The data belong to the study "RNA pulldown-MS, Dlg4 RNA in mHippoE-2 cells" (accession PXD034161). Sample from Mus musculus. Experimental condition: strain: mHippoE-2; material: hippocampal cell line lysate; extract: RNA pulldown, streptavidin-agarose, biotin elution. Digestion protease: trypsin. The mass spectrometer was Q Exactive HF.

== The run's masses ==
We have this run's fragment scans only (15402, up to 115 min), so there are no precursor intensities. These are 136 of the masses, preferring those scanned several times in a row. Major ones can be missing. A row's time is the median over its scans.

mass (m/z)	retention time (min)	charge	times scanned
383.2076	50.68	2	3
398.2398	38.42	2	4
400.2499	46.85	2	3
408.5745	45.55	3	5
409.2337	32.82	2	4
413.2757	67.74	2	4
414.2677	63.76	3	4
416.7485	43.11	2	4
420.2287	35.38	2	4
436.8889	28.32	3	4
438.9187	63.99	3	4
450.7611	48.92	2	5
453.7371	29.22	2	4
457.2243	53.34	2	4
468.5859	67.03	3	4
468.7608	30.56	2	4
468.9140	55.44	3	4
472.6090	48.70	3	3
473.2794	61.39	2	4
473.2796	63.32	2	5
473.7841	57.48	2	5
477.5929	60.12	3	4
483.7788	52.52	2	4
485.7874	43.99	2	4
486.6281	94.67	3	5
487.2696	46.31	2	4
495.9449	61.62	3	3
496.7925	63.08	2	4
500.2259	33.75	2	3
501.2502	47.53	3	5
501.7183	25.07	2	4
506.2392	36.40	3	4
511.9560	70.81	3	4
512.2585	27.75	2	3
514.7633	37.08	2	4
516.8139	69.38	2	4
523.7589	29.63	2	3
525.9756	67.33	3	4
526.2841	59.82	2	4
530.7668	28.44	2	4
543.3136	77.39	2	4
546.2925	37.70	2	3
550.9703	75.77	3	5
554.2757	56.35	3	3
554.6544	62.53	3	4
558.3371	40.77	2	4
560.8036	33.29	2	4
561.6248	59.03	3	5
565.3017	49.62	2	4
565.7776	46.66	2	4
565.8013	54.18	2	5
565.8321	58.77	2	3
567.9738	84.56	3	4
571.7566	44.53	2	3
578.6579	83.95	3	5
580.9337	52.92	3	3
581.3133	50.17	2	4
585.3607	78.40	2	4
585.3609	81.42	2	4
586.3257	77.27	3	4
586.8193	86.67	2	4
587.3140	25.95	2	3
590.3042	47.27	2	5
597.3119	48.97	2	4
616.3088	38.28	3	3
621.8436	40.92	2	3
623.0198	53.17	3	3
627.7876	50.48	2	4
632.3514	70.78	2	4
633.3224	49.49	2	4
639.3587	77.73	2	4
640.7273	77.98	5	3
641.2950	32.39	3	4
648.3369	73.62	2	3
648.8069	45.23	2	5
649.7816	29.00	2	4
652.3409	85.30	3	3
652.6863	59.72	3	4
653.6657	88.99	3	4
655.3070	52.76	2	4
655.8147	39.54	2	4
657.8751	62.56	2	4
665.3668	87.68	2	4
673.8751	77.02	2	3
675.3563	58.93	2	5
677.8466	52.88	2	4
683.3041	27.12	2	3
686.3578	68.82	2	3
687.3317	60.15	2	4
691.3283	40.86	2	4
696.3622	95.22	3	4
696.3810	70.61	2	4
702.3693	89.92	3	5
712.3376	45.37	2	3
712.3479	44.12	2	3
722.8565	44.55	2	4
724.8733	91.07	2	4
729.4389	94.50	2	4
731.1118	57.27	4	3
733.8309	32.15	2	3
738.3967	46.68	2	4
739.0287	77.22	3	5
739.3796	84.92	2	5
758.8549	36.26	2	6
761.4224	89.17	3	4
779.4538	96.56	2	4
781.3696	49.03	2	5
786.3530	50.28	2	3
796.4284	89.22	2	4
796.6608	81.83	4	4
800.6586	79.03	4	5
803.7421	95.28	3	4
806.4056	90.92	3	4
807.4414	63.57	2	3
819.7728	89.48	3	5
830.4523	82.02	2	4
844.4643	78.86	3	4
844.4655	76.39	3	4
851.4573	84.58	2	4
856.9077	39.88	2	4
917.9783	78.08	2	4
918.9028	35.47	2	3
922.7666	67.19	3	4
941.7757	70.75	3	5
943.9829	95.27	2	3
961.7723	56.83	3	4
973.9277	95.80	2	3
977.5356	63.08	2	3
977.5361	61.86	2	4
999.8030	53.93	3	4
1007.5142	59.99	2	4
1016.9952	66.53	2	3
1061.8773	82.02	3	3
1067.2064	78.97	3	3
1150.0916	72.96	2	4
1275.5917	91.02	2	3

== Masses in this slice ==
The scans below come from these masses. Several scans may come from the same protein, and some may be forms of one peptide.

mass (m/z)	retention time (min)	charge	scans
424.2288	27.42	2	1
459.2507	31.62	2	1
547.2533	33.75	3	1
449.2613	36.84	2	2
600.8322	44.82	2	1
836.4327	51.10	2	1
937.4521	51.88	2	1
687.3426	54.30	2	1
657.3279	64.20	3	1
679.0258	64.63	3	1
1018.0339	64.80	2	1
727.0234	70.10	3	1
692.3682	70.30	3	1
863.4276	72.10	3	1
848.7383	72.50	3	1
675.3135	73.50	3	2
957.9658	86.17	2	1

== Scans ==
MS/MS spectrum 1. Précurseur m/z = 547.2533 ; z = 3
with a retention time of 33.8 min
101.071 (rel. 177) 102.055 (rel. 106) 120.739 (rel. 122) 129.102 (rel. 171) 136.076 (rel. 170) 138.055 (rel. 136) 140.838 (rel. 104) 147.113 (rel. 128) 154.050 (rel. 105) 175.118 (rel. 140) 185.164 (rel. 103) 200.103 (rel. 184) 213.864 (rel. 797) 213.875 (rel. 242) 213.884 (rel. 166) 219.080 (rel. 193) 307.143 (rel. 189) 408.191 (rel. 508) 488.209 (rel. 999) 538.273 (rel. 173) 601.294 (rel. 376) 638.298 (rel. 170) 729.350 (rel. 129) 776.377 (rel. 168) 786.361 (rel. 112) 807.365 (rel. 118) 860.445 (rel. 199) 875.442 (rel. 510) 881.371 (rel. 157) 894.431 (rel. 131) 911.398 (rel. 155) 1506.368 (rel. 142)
Ions assigned: 147.113 -> y1, 307.143 -> y2, 408.191 -> y3, 638.298 -> y5, 911.398 -> y8, 488.209 -> b4, 601.294 -> b5, 729.350 -> b6, 129.102 -> y1-H2O, 101.071 -> immonium Q, 102.055 -> immonium E
Peptide call: SREDIQGSEMVTC(cam)K
Conf.: very strong, 99%
Protein: Gigaxonin (Gan, Q8CA72)

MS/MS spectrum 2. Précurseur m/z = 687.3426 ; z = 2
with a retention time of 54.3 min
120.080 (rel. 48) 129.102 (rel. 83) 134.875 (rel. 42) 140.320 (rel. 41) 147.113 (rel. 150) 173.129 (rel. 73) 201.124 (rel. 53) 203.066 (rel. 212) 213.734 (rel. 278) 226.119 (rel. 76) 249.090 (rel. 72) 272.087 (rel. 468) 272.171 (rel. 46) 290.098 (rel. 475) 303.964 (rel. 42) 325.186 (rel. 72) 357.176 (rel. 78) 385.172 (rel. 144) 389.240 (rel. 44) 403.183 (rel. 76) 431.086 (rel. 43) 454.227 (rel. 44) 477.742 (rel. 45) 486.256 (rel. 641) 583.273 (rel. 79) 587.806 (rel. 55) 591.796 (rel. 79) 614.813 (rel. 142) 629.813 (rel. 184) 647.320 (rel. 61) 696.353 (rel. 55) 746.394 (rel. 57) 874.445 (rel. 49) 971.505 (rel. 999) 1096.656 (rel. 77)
Ions assigned: 147.113 -> y1, 389.240 -> y3, 647.320 -> y5, 746.394 -> y6, 874.445 -> y7, 971.505 -> y8, 486.256 -> y8²⁺, 203.066 -> b2, 290.098 -> b3, 403.183 -> b4, 129.102 -> y1-H2O, 477.742 -> y8-NH3²⁺, 272.087 -> b3-H2O, 385.172 -> b4-H2O, 173.129 -> int. SL-CO, 201.124 -> int. SL, 226.119 -> int. PQ, 325.186 -> int. PQV, 357.176 -> int. QVE, 454.227 -> int. PQVE, 583.273 -> int. PQVEE, 696.353 -> int. PQVEEL
Peptide call: SDSLPQVEELEK
Conf.: very strong, 99%
Protein: Protein phosphatase Slingshot homolog 1 (Ssh1, Q76I79)

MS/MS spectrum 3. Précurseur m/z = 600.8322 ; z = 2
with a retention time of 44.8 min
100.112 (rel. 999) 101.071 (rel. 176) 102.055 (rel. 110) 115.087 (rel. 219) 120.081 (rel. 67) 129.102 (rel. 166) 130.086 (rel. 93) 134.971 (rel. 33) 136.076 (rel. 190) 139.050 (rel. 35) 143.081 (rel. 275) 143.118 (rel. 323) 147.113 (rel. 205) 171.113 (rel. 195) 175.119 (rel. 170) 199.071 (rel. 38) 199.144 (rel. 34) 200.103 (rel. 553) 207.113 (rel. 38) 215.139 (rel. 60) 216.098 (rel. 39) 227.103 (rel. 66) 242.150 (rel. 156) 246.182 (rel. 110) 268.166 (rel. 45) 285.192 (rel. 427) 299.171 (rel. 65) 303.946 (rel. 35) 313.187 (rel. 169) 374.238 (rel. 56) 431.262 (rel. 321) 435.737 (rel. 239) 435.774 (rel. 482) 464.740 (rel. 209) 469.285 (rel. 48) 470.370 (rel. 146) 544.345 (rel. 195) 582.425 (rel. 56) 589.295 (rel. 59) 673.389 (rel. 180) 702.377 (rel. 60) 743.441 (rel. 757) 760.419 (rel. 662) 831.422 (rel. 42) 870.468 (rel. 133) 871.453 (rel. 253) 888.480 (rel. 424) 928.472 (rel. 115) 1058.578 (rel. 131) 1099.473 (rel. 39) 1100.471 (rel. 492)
Ions assigned: 147.113 -> y1, 246.182 -> y2, 374.238 -> y3, 431.262 -> y4, 544.345 -> y5, 673.389 -> y6, 760.419 -> y7, 888.480 -> y8, 1058.578 -> y10, 143.081 -> b2, 200.103 -> b3, 313.187 -> b4, 129.102 -> y1-H2O, 130.086 -> y1-NH3, 870.468 -> y8-H2O, 871.453 -> y8-NH3, 435.737 -> y8-H2O²⁺, 115.087 -> a2, 285.192 -> a4, 143.118 -> int. GL-CO, 171.113 -> int. GL, 216.098 -> int. QS, 242.150 -> int. LQ, 299.171 -> int. GLQ, 101.071 -> immonium Q, 102.055 -> immonium E
Peptide call: AAGLQSEIGQVK
Conf.: very strong, 99%
Protein: ELKS/Rab6-interacting/CAST family member 1 (Erc1, Q99MI1)

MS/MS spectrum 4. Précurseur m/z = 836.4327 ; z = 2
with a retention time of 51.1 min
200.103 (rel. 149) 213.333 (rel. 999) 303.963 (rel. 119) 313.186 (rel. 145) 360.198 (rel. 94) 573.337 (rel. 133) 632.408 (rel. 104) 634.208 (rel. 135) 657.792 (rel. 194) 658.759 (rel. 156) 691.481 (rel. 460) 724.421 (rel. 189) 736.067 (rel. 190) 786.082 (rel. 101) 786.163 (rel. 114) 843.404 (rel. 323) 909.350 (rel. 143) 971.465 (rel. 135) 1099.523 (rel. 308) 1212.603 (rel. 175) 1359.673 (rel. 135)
Ions assigned: 360.198 -> y3, 843.404 -> y8, 971.465 -> y9, 1099.523 -> y10, 1212.603 -> y11, 1359.673 -> y12, 200.103 -> b3, 313.186 -> b4, 573.337 -> b6
Peptide call: GAALFLQQGNSPQGQR
Conf.: strong, 90%
Protein: Protein phosphatase Slingshot homolog 1 (Ssh1, Q76I79)

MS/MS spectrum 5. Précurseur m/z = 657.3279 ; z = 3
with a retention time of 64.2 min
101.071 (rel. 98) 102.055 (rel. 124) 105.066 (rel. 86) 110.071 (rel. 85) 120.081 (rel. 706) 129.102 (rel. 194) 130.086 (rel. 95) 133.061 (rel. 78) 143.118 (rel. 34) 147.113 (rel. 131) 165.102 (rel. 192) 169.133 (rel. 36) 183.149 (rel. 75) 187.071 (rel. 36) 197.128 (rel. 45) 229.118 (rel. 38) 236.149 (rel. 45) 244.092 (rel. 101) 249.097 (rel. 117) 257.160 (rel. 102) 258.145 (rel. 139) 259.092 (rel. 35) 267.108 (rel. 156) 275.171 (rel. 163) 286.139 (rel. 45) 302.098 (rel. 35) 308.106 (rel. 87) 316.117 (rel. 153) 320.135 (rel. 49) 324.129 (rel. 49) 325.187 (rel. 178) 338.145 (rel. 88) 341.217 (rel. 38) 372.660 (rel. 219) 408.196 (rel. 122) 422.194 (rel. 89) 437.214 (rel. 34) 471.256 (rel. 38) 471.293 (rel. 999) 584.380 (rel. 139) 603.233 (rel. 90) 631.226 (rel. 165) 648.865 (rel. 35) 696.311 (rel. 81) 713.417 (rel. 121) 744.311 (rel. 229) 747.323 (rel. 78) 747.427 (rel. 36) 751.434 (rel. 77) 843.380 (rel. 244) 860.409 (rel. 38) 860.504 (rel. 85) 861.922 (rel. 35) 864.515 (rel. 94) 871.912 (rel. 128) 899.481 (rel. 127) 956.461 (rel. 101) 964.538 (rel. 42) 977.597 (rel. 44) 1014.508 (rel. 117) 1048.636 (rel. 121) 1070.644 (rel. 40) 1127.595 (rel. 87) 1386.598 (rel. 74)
Ions assigned: 147.113 -> y1, 275.171 -> y2, 471.293 -> y4, 236.149 -> y4²⁺, 584.380 -> y5, 713.417 -> y6, 899.481 -> y8, 1014.508 -> y9, 1127.595 -> y10, 308.106 -> b2, 631.226 -> b5, 316.117 -> b5²⁺, 744.311 -> b6, 372.660 -> b6²⁺, 843.380 -> b7, 422.194 -> b7²⁺, 956.461 -> b8, 1386.598 -> b12, 129.102 -> y1-H2O, 130.086 -> y1-NH3, 257.160 -> y2-H2O, 258.145 -> y2-NH3, 603.233 -> a5, 169.133 -> int. PV-CO, 187.071 -> int. DA, 197.128 -> int. PV, 229.118 -> int. LD, 259.092 -> int. EE, 286.139 -> int. LDG, 302.098 -> int. DGE, 324.129 -> int. DAH, 325.187 -> int. PVQ, 437.214 -> int. DAHL, 101.071 -> immonium Q, 102.055 -> immonium E, 110.071 -> immonium H, 120.081 -> immonium F
Peptide call: FC(cam)DAHLVLDGEEIPVQK
Conf.: very strong, 99%
Protein: Gigaxonin (Gan, Q8CA72)
Probably co-isolated: EHALLAYTLGVK, charge 2, m/z 657.87; its peaks: 267.108 -> b2, 338.145 -> b3, 751.434 -> y7, 864.515 -> y8, 977.597 -> y9, 1048.636 -> y10

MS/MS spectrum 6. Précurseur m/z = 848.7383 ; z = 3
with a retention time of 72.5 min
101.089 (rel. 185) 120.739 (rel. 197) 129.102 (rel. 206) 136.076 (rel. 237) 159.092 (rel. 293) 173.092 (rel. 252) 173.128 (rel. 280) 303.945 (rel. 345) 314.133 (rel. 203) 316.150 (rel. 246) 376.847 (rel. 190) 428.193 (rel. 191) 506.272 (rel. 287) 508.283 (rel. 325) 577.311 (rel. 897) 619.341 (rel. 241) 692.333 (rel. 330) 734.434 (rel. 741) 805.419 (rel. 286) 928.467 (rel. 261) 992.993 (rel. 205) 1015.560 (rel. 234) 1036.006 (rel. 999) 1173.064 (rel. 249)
Ions assigned: 506.272 -> y4, 577.311 -> y5, 692.333 -> y6, 805.419 -> y7, 1015.560 -> y9, 508.283 -> y9²⁺, 1036.006 -> y19²⁺, 173.092 -> a2, 314.133 -> int. PES, 159.092 -> immonium W
Peptide call: EASWSEDRPGTPESPLLDAPFSR
Conf.: strong, 90%
Protein: Protein Shroom3 (Shroom3, Q9QXN0)

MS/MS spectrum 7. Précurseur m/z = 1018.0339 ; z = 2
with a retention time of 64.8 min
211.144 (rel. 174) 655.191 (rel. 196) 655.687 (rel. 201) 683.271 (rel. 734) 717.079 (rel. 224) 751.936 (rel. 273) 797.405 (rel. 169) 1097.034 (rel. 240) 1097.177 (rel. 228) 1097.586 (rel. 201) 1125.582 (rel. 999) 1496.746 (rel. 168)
Ions assigned: 1125.582 -> y10, 1496.746 -> y13, 211.144 -> b2, 797.405 -> b7
Peptide call: IPLSQEEIPLQGHAFEAR
Conf.: weak, 60%
Protein: Methylcrotonoyl-CoA carboxylase subunit alpha, mitochondrial (Mccc1, Q99MR8), if the peptide is right

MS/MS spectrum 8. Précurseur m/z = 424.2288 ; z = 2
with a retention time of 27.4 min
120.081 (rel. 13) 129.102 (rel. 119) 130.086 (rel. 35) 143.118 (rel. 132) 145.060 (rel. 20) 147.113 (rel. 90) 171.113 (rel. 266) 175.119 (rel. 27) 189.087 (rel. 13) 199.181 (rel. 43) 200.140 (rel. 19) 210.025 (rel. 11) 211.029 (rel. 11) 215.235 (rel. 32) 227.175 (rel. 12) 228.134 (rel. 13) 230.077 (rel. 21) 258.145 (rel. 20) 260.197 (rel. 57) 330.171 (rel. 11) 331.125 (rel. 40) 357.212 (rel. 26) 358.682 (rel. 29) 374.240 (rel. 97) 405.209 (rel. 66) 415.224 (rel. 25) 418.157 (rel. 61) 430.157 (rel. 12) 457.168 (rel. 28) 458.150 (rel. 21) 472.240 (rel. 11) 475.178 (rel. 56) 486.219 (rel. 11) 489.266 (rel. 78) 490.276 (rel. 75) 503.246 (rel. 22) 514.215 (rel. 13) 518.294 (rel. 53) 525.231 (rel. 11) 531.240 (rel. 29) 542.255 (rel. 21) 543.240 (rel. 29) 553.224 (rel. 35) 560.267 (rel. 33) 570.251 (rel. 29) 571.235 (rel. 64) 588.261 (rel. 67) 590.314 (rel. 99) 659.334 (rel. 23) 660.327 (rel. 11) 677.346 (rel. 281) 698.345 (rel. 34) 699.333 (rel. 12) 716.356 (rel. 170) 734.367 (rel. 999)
Ions assigned: 147.113 -> y1, 260.197 -> y2, 374.240 -> y3, 489.266 -> y4, 590.314 -> y5, 677.346 -> y6, 734.367 -> y7, 171.113 -> b2, 258.145 -> b3, 588.261 -> b6, 129.102 -> y1-H2O, 130.086 -> y1-NH3, 357.212 -> y3-NH3, 472.240 -> y4-NH3, 659.334 -> y6-H2O, 330.171 -> y6-H2O²⁺, 716.356 -> y7-H2O, 358.682 -> y7-H2O²⁺, 570.251 -> b6-H2O, 571.235 -> b6-NH3, 143.118 -> a2, 560.267 -> a6, 415.224 -> precursor-H2O²⁺, 145.060 -> int. GS, 189.087 -> int. ST, 200.140 -> int. NI-CO, 228.134 -> int. NI, 230.077 -> int. DN, 331.125 -> int. TDN, 418.157 -> int. STDN
Peptide call: IGSTDNIK
Conf.: very strong, 99%
Protein: Microtubule-associated protein 2 (Map2, P20357)

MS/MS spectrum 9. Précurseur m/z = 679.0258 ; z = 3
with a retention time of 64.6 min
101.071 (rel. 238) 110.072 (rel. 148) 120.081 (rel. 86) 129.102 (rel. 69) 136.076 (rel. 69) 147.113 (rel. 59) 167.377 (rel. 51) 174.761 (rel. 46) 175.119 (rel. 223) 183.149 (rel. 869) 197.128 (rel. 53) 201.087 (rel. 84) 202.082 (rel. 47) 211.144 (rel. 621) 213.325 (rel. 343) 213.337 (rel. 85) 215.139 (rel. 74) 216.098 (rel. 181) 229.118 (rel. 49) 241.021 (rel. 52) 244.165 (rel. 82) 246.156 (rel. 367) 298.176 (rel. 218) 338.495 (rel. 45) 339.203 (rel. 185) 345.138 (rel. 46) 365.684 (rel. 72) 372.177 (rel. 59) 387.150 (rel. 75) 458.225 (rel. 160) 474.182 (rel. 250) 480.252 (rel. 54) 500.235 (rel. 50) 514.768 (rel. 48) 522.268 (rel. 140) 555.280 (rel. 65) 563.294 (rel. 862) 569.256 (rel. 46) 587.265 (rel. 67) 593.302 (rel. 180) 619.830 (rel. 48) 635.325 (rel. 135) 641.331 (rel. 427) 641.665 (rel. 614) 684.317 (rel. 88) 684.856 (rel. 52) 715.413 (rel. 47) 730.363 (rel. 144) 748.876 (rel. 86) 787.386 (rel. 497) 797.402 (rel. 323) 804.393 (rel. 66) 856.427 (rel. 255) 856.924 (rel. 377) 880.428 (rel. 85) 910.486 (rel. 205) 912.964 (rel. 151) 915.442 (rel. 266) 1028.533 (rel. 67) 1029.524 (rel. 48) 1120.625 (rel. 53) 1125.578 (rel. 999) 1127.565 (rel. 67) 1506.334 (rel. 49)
Ions assigned: 175.119 -> y1, 246.156 -> y2, 522.268 -> y4, 593.302 -> y5, 730.363 -> y6, 365.684 -> y6²⁺, 787.386 -> y7, 915.442 -> y8, 458.225 -> y8²⁺, 1028.533 -> y9, 514.768 -> y9²⁺, 1125.578 -> y10, 563.294 -> y10²⁺, 619.830 -> y11²⁺, 748.876 -> y13²⁺, 856.427 -> y15²⁺, 912.964 -> y16²⁺, 641.331 -> y17³⁺, 211.144 -> b2, 797.402 -> b7, 910.486 -> b8, 1120.625 -> b10, 804.393 -> y14-NH3²⁺, 183.149 -> a2, 201.087 -> int. EA, 216.098 -> int. SQ, 298.176 -> int. PLS, 339.203 -> int. PLQ, 345.138 -> int. SQE, 372.177 -> int. EEI, 387.150 -> int. QEE, 474.182 -> int. SQEE, 500.235 -> int. QEEI, 555.280 -> int. PLSQE, 684.317 -> int. PLSQEE, 101.071 -> immonium Q, 110.072 -> immonium H, 120.081 -> immonium F, 641.665 -> y17³⁺ iso1, 856.924 -> y15²⁺ iso1
Peptide call: IPLSQEEIPLQGHAFEAR
Conf.: very strong, 99%
Protein: Methylcrotonoyl-CoA carboxylase subunit alpha, mitochondrial (Mccc1, Q99MR8)

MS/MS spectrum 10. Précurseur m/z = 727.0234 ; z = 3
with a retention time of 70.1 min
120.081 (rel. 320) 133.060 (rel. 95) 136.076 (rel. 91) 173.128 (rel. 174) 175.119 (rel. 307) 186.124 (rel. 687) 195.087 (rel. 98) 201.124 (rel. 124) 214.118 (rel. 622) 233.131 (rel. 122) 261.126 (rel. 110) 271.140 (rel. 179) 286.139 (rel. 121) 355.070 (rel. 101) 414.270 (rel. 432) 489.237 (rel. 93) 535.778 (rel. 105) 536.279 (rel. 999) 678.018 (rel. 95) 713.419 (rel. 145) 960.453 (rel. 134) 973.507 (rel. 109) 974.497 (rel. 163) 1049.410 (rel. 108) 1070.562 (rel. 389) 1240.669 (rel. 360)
Ions assigned: none made
Peptide call: unknown

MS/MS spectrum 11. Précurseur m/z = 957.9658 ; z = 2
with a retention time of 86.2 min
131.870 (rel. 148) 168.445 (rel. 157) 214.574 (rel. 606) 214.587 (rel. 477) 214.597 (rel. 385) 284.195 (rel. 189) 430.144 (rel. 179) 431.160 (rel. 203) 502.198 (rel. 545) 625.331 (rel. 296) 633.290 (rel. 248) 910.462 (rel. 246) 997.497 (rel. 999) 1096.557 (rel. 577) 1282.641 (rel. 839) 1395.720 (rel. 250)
Ions assigned: 625.331 -> y5, 910.462 -> y8, 997.497 -> y9, 1096.557 -> y10, 1282.641 -> y11, 1395.720 -> y12, 633.290 -> b6, 431.160 -> b4-H2O, 502.198 -> b5-H2O
Peptide call: DVM(ox)SALWVSGLDSSYLR
Conf.: strong, 90%
Protein: Gigaxonin (Gan, Q8CA72)

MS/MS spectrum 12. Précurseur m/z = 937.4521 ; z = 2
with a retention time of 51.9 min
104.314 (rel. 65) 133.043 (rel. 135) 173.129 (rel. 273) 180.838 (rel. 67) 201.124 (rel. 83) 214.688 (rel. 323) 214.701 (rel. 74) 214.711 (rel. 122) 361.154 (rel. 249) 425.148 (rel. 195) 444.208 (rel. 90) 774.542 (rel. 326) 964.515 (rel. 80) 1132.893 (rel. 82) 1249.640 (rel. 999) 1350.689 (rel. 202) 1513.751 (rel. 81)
Ions assigned: 964.515 -> y9, 1249.640 -> y12, 1350.689 -> y13, 1513.751 -> y14, 201.124 -> b2, 361.154 -> b3, 173.129 -> a2, 425.148 -> int. C(cam)YT, 133.043 -> immonium C(cam)
Peptide call: TVC(cam)YTPTSSSISSNLTR
Conf.: strong, 90%
Protein: Protein phosphatase Slingshot homolog 1 (Ssh1, Q76I79)

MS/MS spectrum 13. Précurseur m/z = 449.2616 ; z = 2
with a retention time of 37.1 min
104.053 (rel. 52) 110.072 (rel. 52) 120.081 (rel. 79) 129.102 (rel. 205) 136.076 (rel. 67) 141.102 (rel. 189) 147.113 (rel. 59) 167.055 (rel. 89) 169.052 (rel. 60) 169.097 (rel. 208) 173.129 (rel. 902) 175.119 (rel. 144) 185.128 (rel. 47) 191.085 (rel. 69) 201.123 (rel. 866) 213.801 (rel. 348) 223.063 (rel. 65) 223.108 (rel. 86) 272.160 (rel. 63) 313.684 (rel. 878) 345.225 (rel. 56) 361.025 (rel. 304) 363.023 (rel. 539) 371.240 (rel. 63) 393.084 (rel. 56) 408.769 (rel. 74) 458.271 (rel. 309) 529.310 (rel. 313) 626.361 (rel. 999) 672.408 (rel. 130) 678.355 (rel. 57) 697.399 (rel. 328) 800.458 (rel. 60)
Ions assigned: 175.119 -> y1, 371.240 -> y3, 458.271 -> y4, 529.310 -> y5, 626.361 -> y6, 313.684 -> y6²⁺, 697.399 -> y7, 201.123 -> b2, 272.160 -> b3, 173.129 -> a2, 141.102 -> int. AP-CO, 169.097 -> int. AP, 185.128 -> int. LA
Peptide call: SLAPASPVR
Conf.: very strong, 99%
Protein: Taperin (Tprn, A2AI08)

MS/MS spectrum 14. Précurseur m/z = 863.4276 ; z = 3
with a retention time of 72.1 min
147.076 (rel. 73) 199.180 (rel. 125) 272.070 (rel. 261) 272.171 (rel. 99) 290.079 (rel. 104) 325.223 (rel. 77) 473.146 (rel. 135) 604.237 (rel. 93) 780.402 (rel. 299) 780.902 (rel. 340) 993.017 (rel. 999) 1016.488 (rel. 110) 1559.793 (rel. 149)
Ions assigned: 272.171 -> y2, 1559.793 -> y14, 780.402 -> y14²⁺, 993.017 -> y18²⁺, 290.079 -> b2, 604.237 -> b5, 272.070 -> b2-H2O, 473.146 -> b4-H2O, 780.902 -> y14²⁺ iso1
Peptide call: EC(cam)SNIPLSQPQQGEAMLASFKPR
Conf.: weak, 60%
Protein: Gigaxonin (Gan, Q8CA72), if the peptide is right

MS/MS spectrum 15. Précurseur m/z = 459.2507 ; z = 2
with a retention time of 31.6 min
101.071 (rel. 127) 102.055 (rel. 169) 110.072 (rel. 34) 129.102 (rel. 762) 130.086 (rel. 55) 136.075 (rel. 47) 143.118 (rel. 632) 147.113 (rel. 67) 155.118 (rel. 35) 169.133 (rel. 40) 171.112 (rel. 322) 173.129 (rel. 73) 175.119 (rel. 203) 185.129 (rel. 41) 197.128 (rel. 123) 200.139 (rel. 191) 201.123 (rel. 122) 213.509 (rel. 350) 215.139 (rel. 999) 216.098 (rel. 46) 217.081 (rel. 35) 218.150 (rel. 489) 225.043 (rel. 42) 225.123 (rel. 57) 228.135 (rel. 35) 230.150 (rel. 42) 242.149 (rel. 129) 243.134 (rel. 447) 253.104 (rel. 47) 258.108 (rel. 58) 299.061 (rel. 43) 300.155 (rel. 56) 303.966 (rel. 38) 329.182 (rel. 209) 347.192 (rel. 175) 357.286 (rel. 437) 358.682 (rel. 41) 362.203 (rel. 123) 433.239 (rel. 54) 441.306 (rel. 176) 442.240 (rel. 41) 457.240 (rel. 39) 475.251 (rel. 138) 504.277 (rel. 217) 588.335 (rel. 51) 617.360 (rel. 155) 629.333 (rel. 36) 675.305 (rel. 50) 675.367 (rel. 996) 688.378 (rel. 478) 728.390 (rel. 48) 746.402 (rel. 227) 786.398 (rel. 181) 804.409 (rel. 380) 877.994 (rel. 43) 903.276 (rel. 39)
Ions assigned: 147.113 -> y1, 218.150 -> y2, 347.192 -> y3, 475.251 -> y4, 588.335 -> y5, 675.367 -> y6, 804.409 -> y7, 243.134 -> b2, 129.102 -> y1-H2O, 130.086 -> y1-NH3, 200.139 -> y2-H2O, 201.123 -> y2-NH3, 329.182 -> y3-H2O, 457.240 -> y4-H2O, 786.398 -> y7-H2O, 225.123 -> b2-H2O, 215.139 -> a2, 217.081 -> int. ES, 242.149 -> int. LQ, 258.108 -> int. QE, 101.071 -> immonium Q, 102.055 -> immonium E
Peptide call: LESLQEAK
Conf.: very strong, 99%
Protein: Protein Shroom3 (Shroom3, Q9QXN0)

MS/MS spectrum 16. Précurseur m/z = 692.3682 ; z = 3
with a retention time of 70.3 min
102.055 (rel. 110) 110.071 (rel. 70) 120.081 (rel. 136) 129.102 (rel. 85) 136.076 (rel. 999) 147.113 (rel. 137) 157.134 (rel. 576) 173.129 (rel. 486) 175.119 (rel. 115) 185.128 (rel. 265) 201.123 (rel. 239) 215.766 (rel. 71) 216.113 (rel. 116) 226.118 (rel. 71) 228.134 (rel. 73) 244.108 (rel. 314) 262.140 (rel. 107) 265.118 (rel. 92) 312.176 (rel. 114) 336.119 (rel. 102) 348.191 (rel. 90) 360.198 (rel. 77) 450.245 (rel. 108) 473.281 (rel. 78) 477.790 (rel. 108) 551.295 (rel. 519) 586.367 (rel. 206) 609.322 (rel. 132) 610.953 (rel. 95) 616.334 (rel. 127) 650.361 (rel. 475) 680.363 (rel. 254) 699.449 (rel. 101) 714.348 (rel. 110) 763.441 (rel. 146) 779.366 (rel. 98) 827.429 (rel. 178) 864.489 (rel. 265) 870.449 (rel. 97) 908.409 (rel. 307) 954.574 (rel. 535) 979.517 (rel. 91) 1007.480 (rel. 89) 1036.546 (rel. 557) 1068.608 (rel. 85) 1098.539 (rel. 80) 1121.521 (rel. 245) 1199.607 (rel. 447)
Ions assigned: 175.119 -> y1, 360.198 -> y3, 473.281 -> y4, 586.367 -> y5, 699.449 -> y6, 954.574 -> y9, 477.790 -> y9²⁺, 1068.608 -> y10, 779.366 -> b7, 908.409 -> b8, 1007.480 -> b9, 1121.521 -> b10, 102.055 -> immonium E, 136.076 -> immonium Y
Peptide call: RGVSSEYEVNPSALLLQGR
Conf.: very strong, 99%
Protein: Protein Shroom3 (Shroom3, Q9QXN0)
Probably co-isolated: ALYGDTLVTGFAR, charge 2, m/z 692.37; its peaks: 185.128 -> b2, 348.191 -> b3, 450.245 -> y4, 551.295 -> y5, 650.361 -> y6, 763.441 -> y7, 864.489 -> y8, 979.517 -> y9, 1036.546 -> y10, 1199.607 -> y11

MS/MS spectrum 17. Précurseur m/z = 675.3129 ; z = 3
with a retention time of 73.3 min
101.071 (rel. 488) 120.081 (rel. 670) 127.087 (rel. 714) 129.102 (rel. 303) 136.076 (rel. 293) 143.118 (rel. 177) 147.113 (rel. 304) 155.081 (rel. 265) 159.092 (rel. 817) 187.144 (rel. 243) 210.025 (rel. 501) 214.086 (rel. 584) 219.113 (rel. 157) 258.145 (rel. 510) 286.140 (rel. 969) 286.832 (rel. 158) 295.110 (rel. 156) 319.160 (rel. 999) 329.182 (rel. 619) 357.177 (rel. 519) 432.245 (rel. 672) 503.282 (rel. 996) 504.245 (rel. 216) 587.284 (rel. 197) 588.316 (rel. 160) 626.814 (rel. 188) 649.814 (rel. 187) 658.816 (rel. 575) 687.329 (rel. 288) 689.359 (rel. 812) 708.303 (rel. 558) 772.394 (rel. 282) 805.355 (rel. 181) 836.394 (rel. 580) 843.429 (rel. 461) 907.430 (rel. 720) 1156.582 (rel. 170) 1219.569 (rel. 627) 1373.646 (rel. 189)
Ions assigned: none made
Peptide call: no reliable match

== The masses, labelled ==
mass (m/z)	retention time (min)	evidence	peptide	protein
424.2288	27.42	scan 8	IGSTDNIK	Map2
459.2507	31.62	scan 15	LESLQEAK	Shroom3
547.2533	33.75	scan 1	SREDIQGSEMVTC(cam)K	Gan
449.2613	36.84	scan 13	SLAPASPVR	Tprn
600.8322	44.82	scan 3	AAGLQSEIGQVK	Erc1
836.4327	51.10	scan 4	GAALFLQQGNSPQGQR	Ssh1
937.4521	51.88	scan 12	TVC(cam)YTPTSSSISSNLTR	Ssh1
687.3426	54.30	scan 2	SDSLPQVEELEK	Ssh1
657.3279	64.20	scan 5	FC(cam)DAHLVLDGEEIPVQK	Gan
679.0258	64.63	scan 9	IPLSQEEIPLQGHAFEAR	Mccc1
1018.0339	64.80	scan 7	IPLSQEEIPLQGHAFEAR (uncertain)	Mccc1, if the peptide is right
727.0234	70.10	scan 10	unknown	-
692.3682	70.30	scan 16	RGVSSEYEVNPSALLLQGR	Shroom3
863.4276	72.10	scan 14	EC(cam)SNIPLSQPQQGEAMLASFKPR (uncertain)	Gan, if the peptide is right
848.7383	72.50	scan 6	EASWSEDRPGTPESPLLDAPFSR	Shroom3
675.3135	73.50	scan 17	unknown	-
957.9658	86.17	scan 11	DVM(ox)SALWVSGLDSSYLR	Gan

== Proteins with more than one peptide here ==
- Scans 1, 5 and 11: 3 peptides of Gigaxonin (Gan, Q8CA72). These scans cover residues 29-45, 216-232 and 478-491 of its 597 residues. Scan 14 may belong here too.
- Scans 2, 4 and 12: 3 peptides of Protein phosphatase Slingshot homolog 1 (Ssh1, Q76I79). These scans cover residues 47-62, 583-594 and 910-926 of its 1042 residues.
- Scans 6, 15 and 16: 3 peptides of Protein Shroom3 (Shroom3, Q9QXN0). These scans cover residues 315-333, 899-921 and 1784-1791 of its 1986 residues.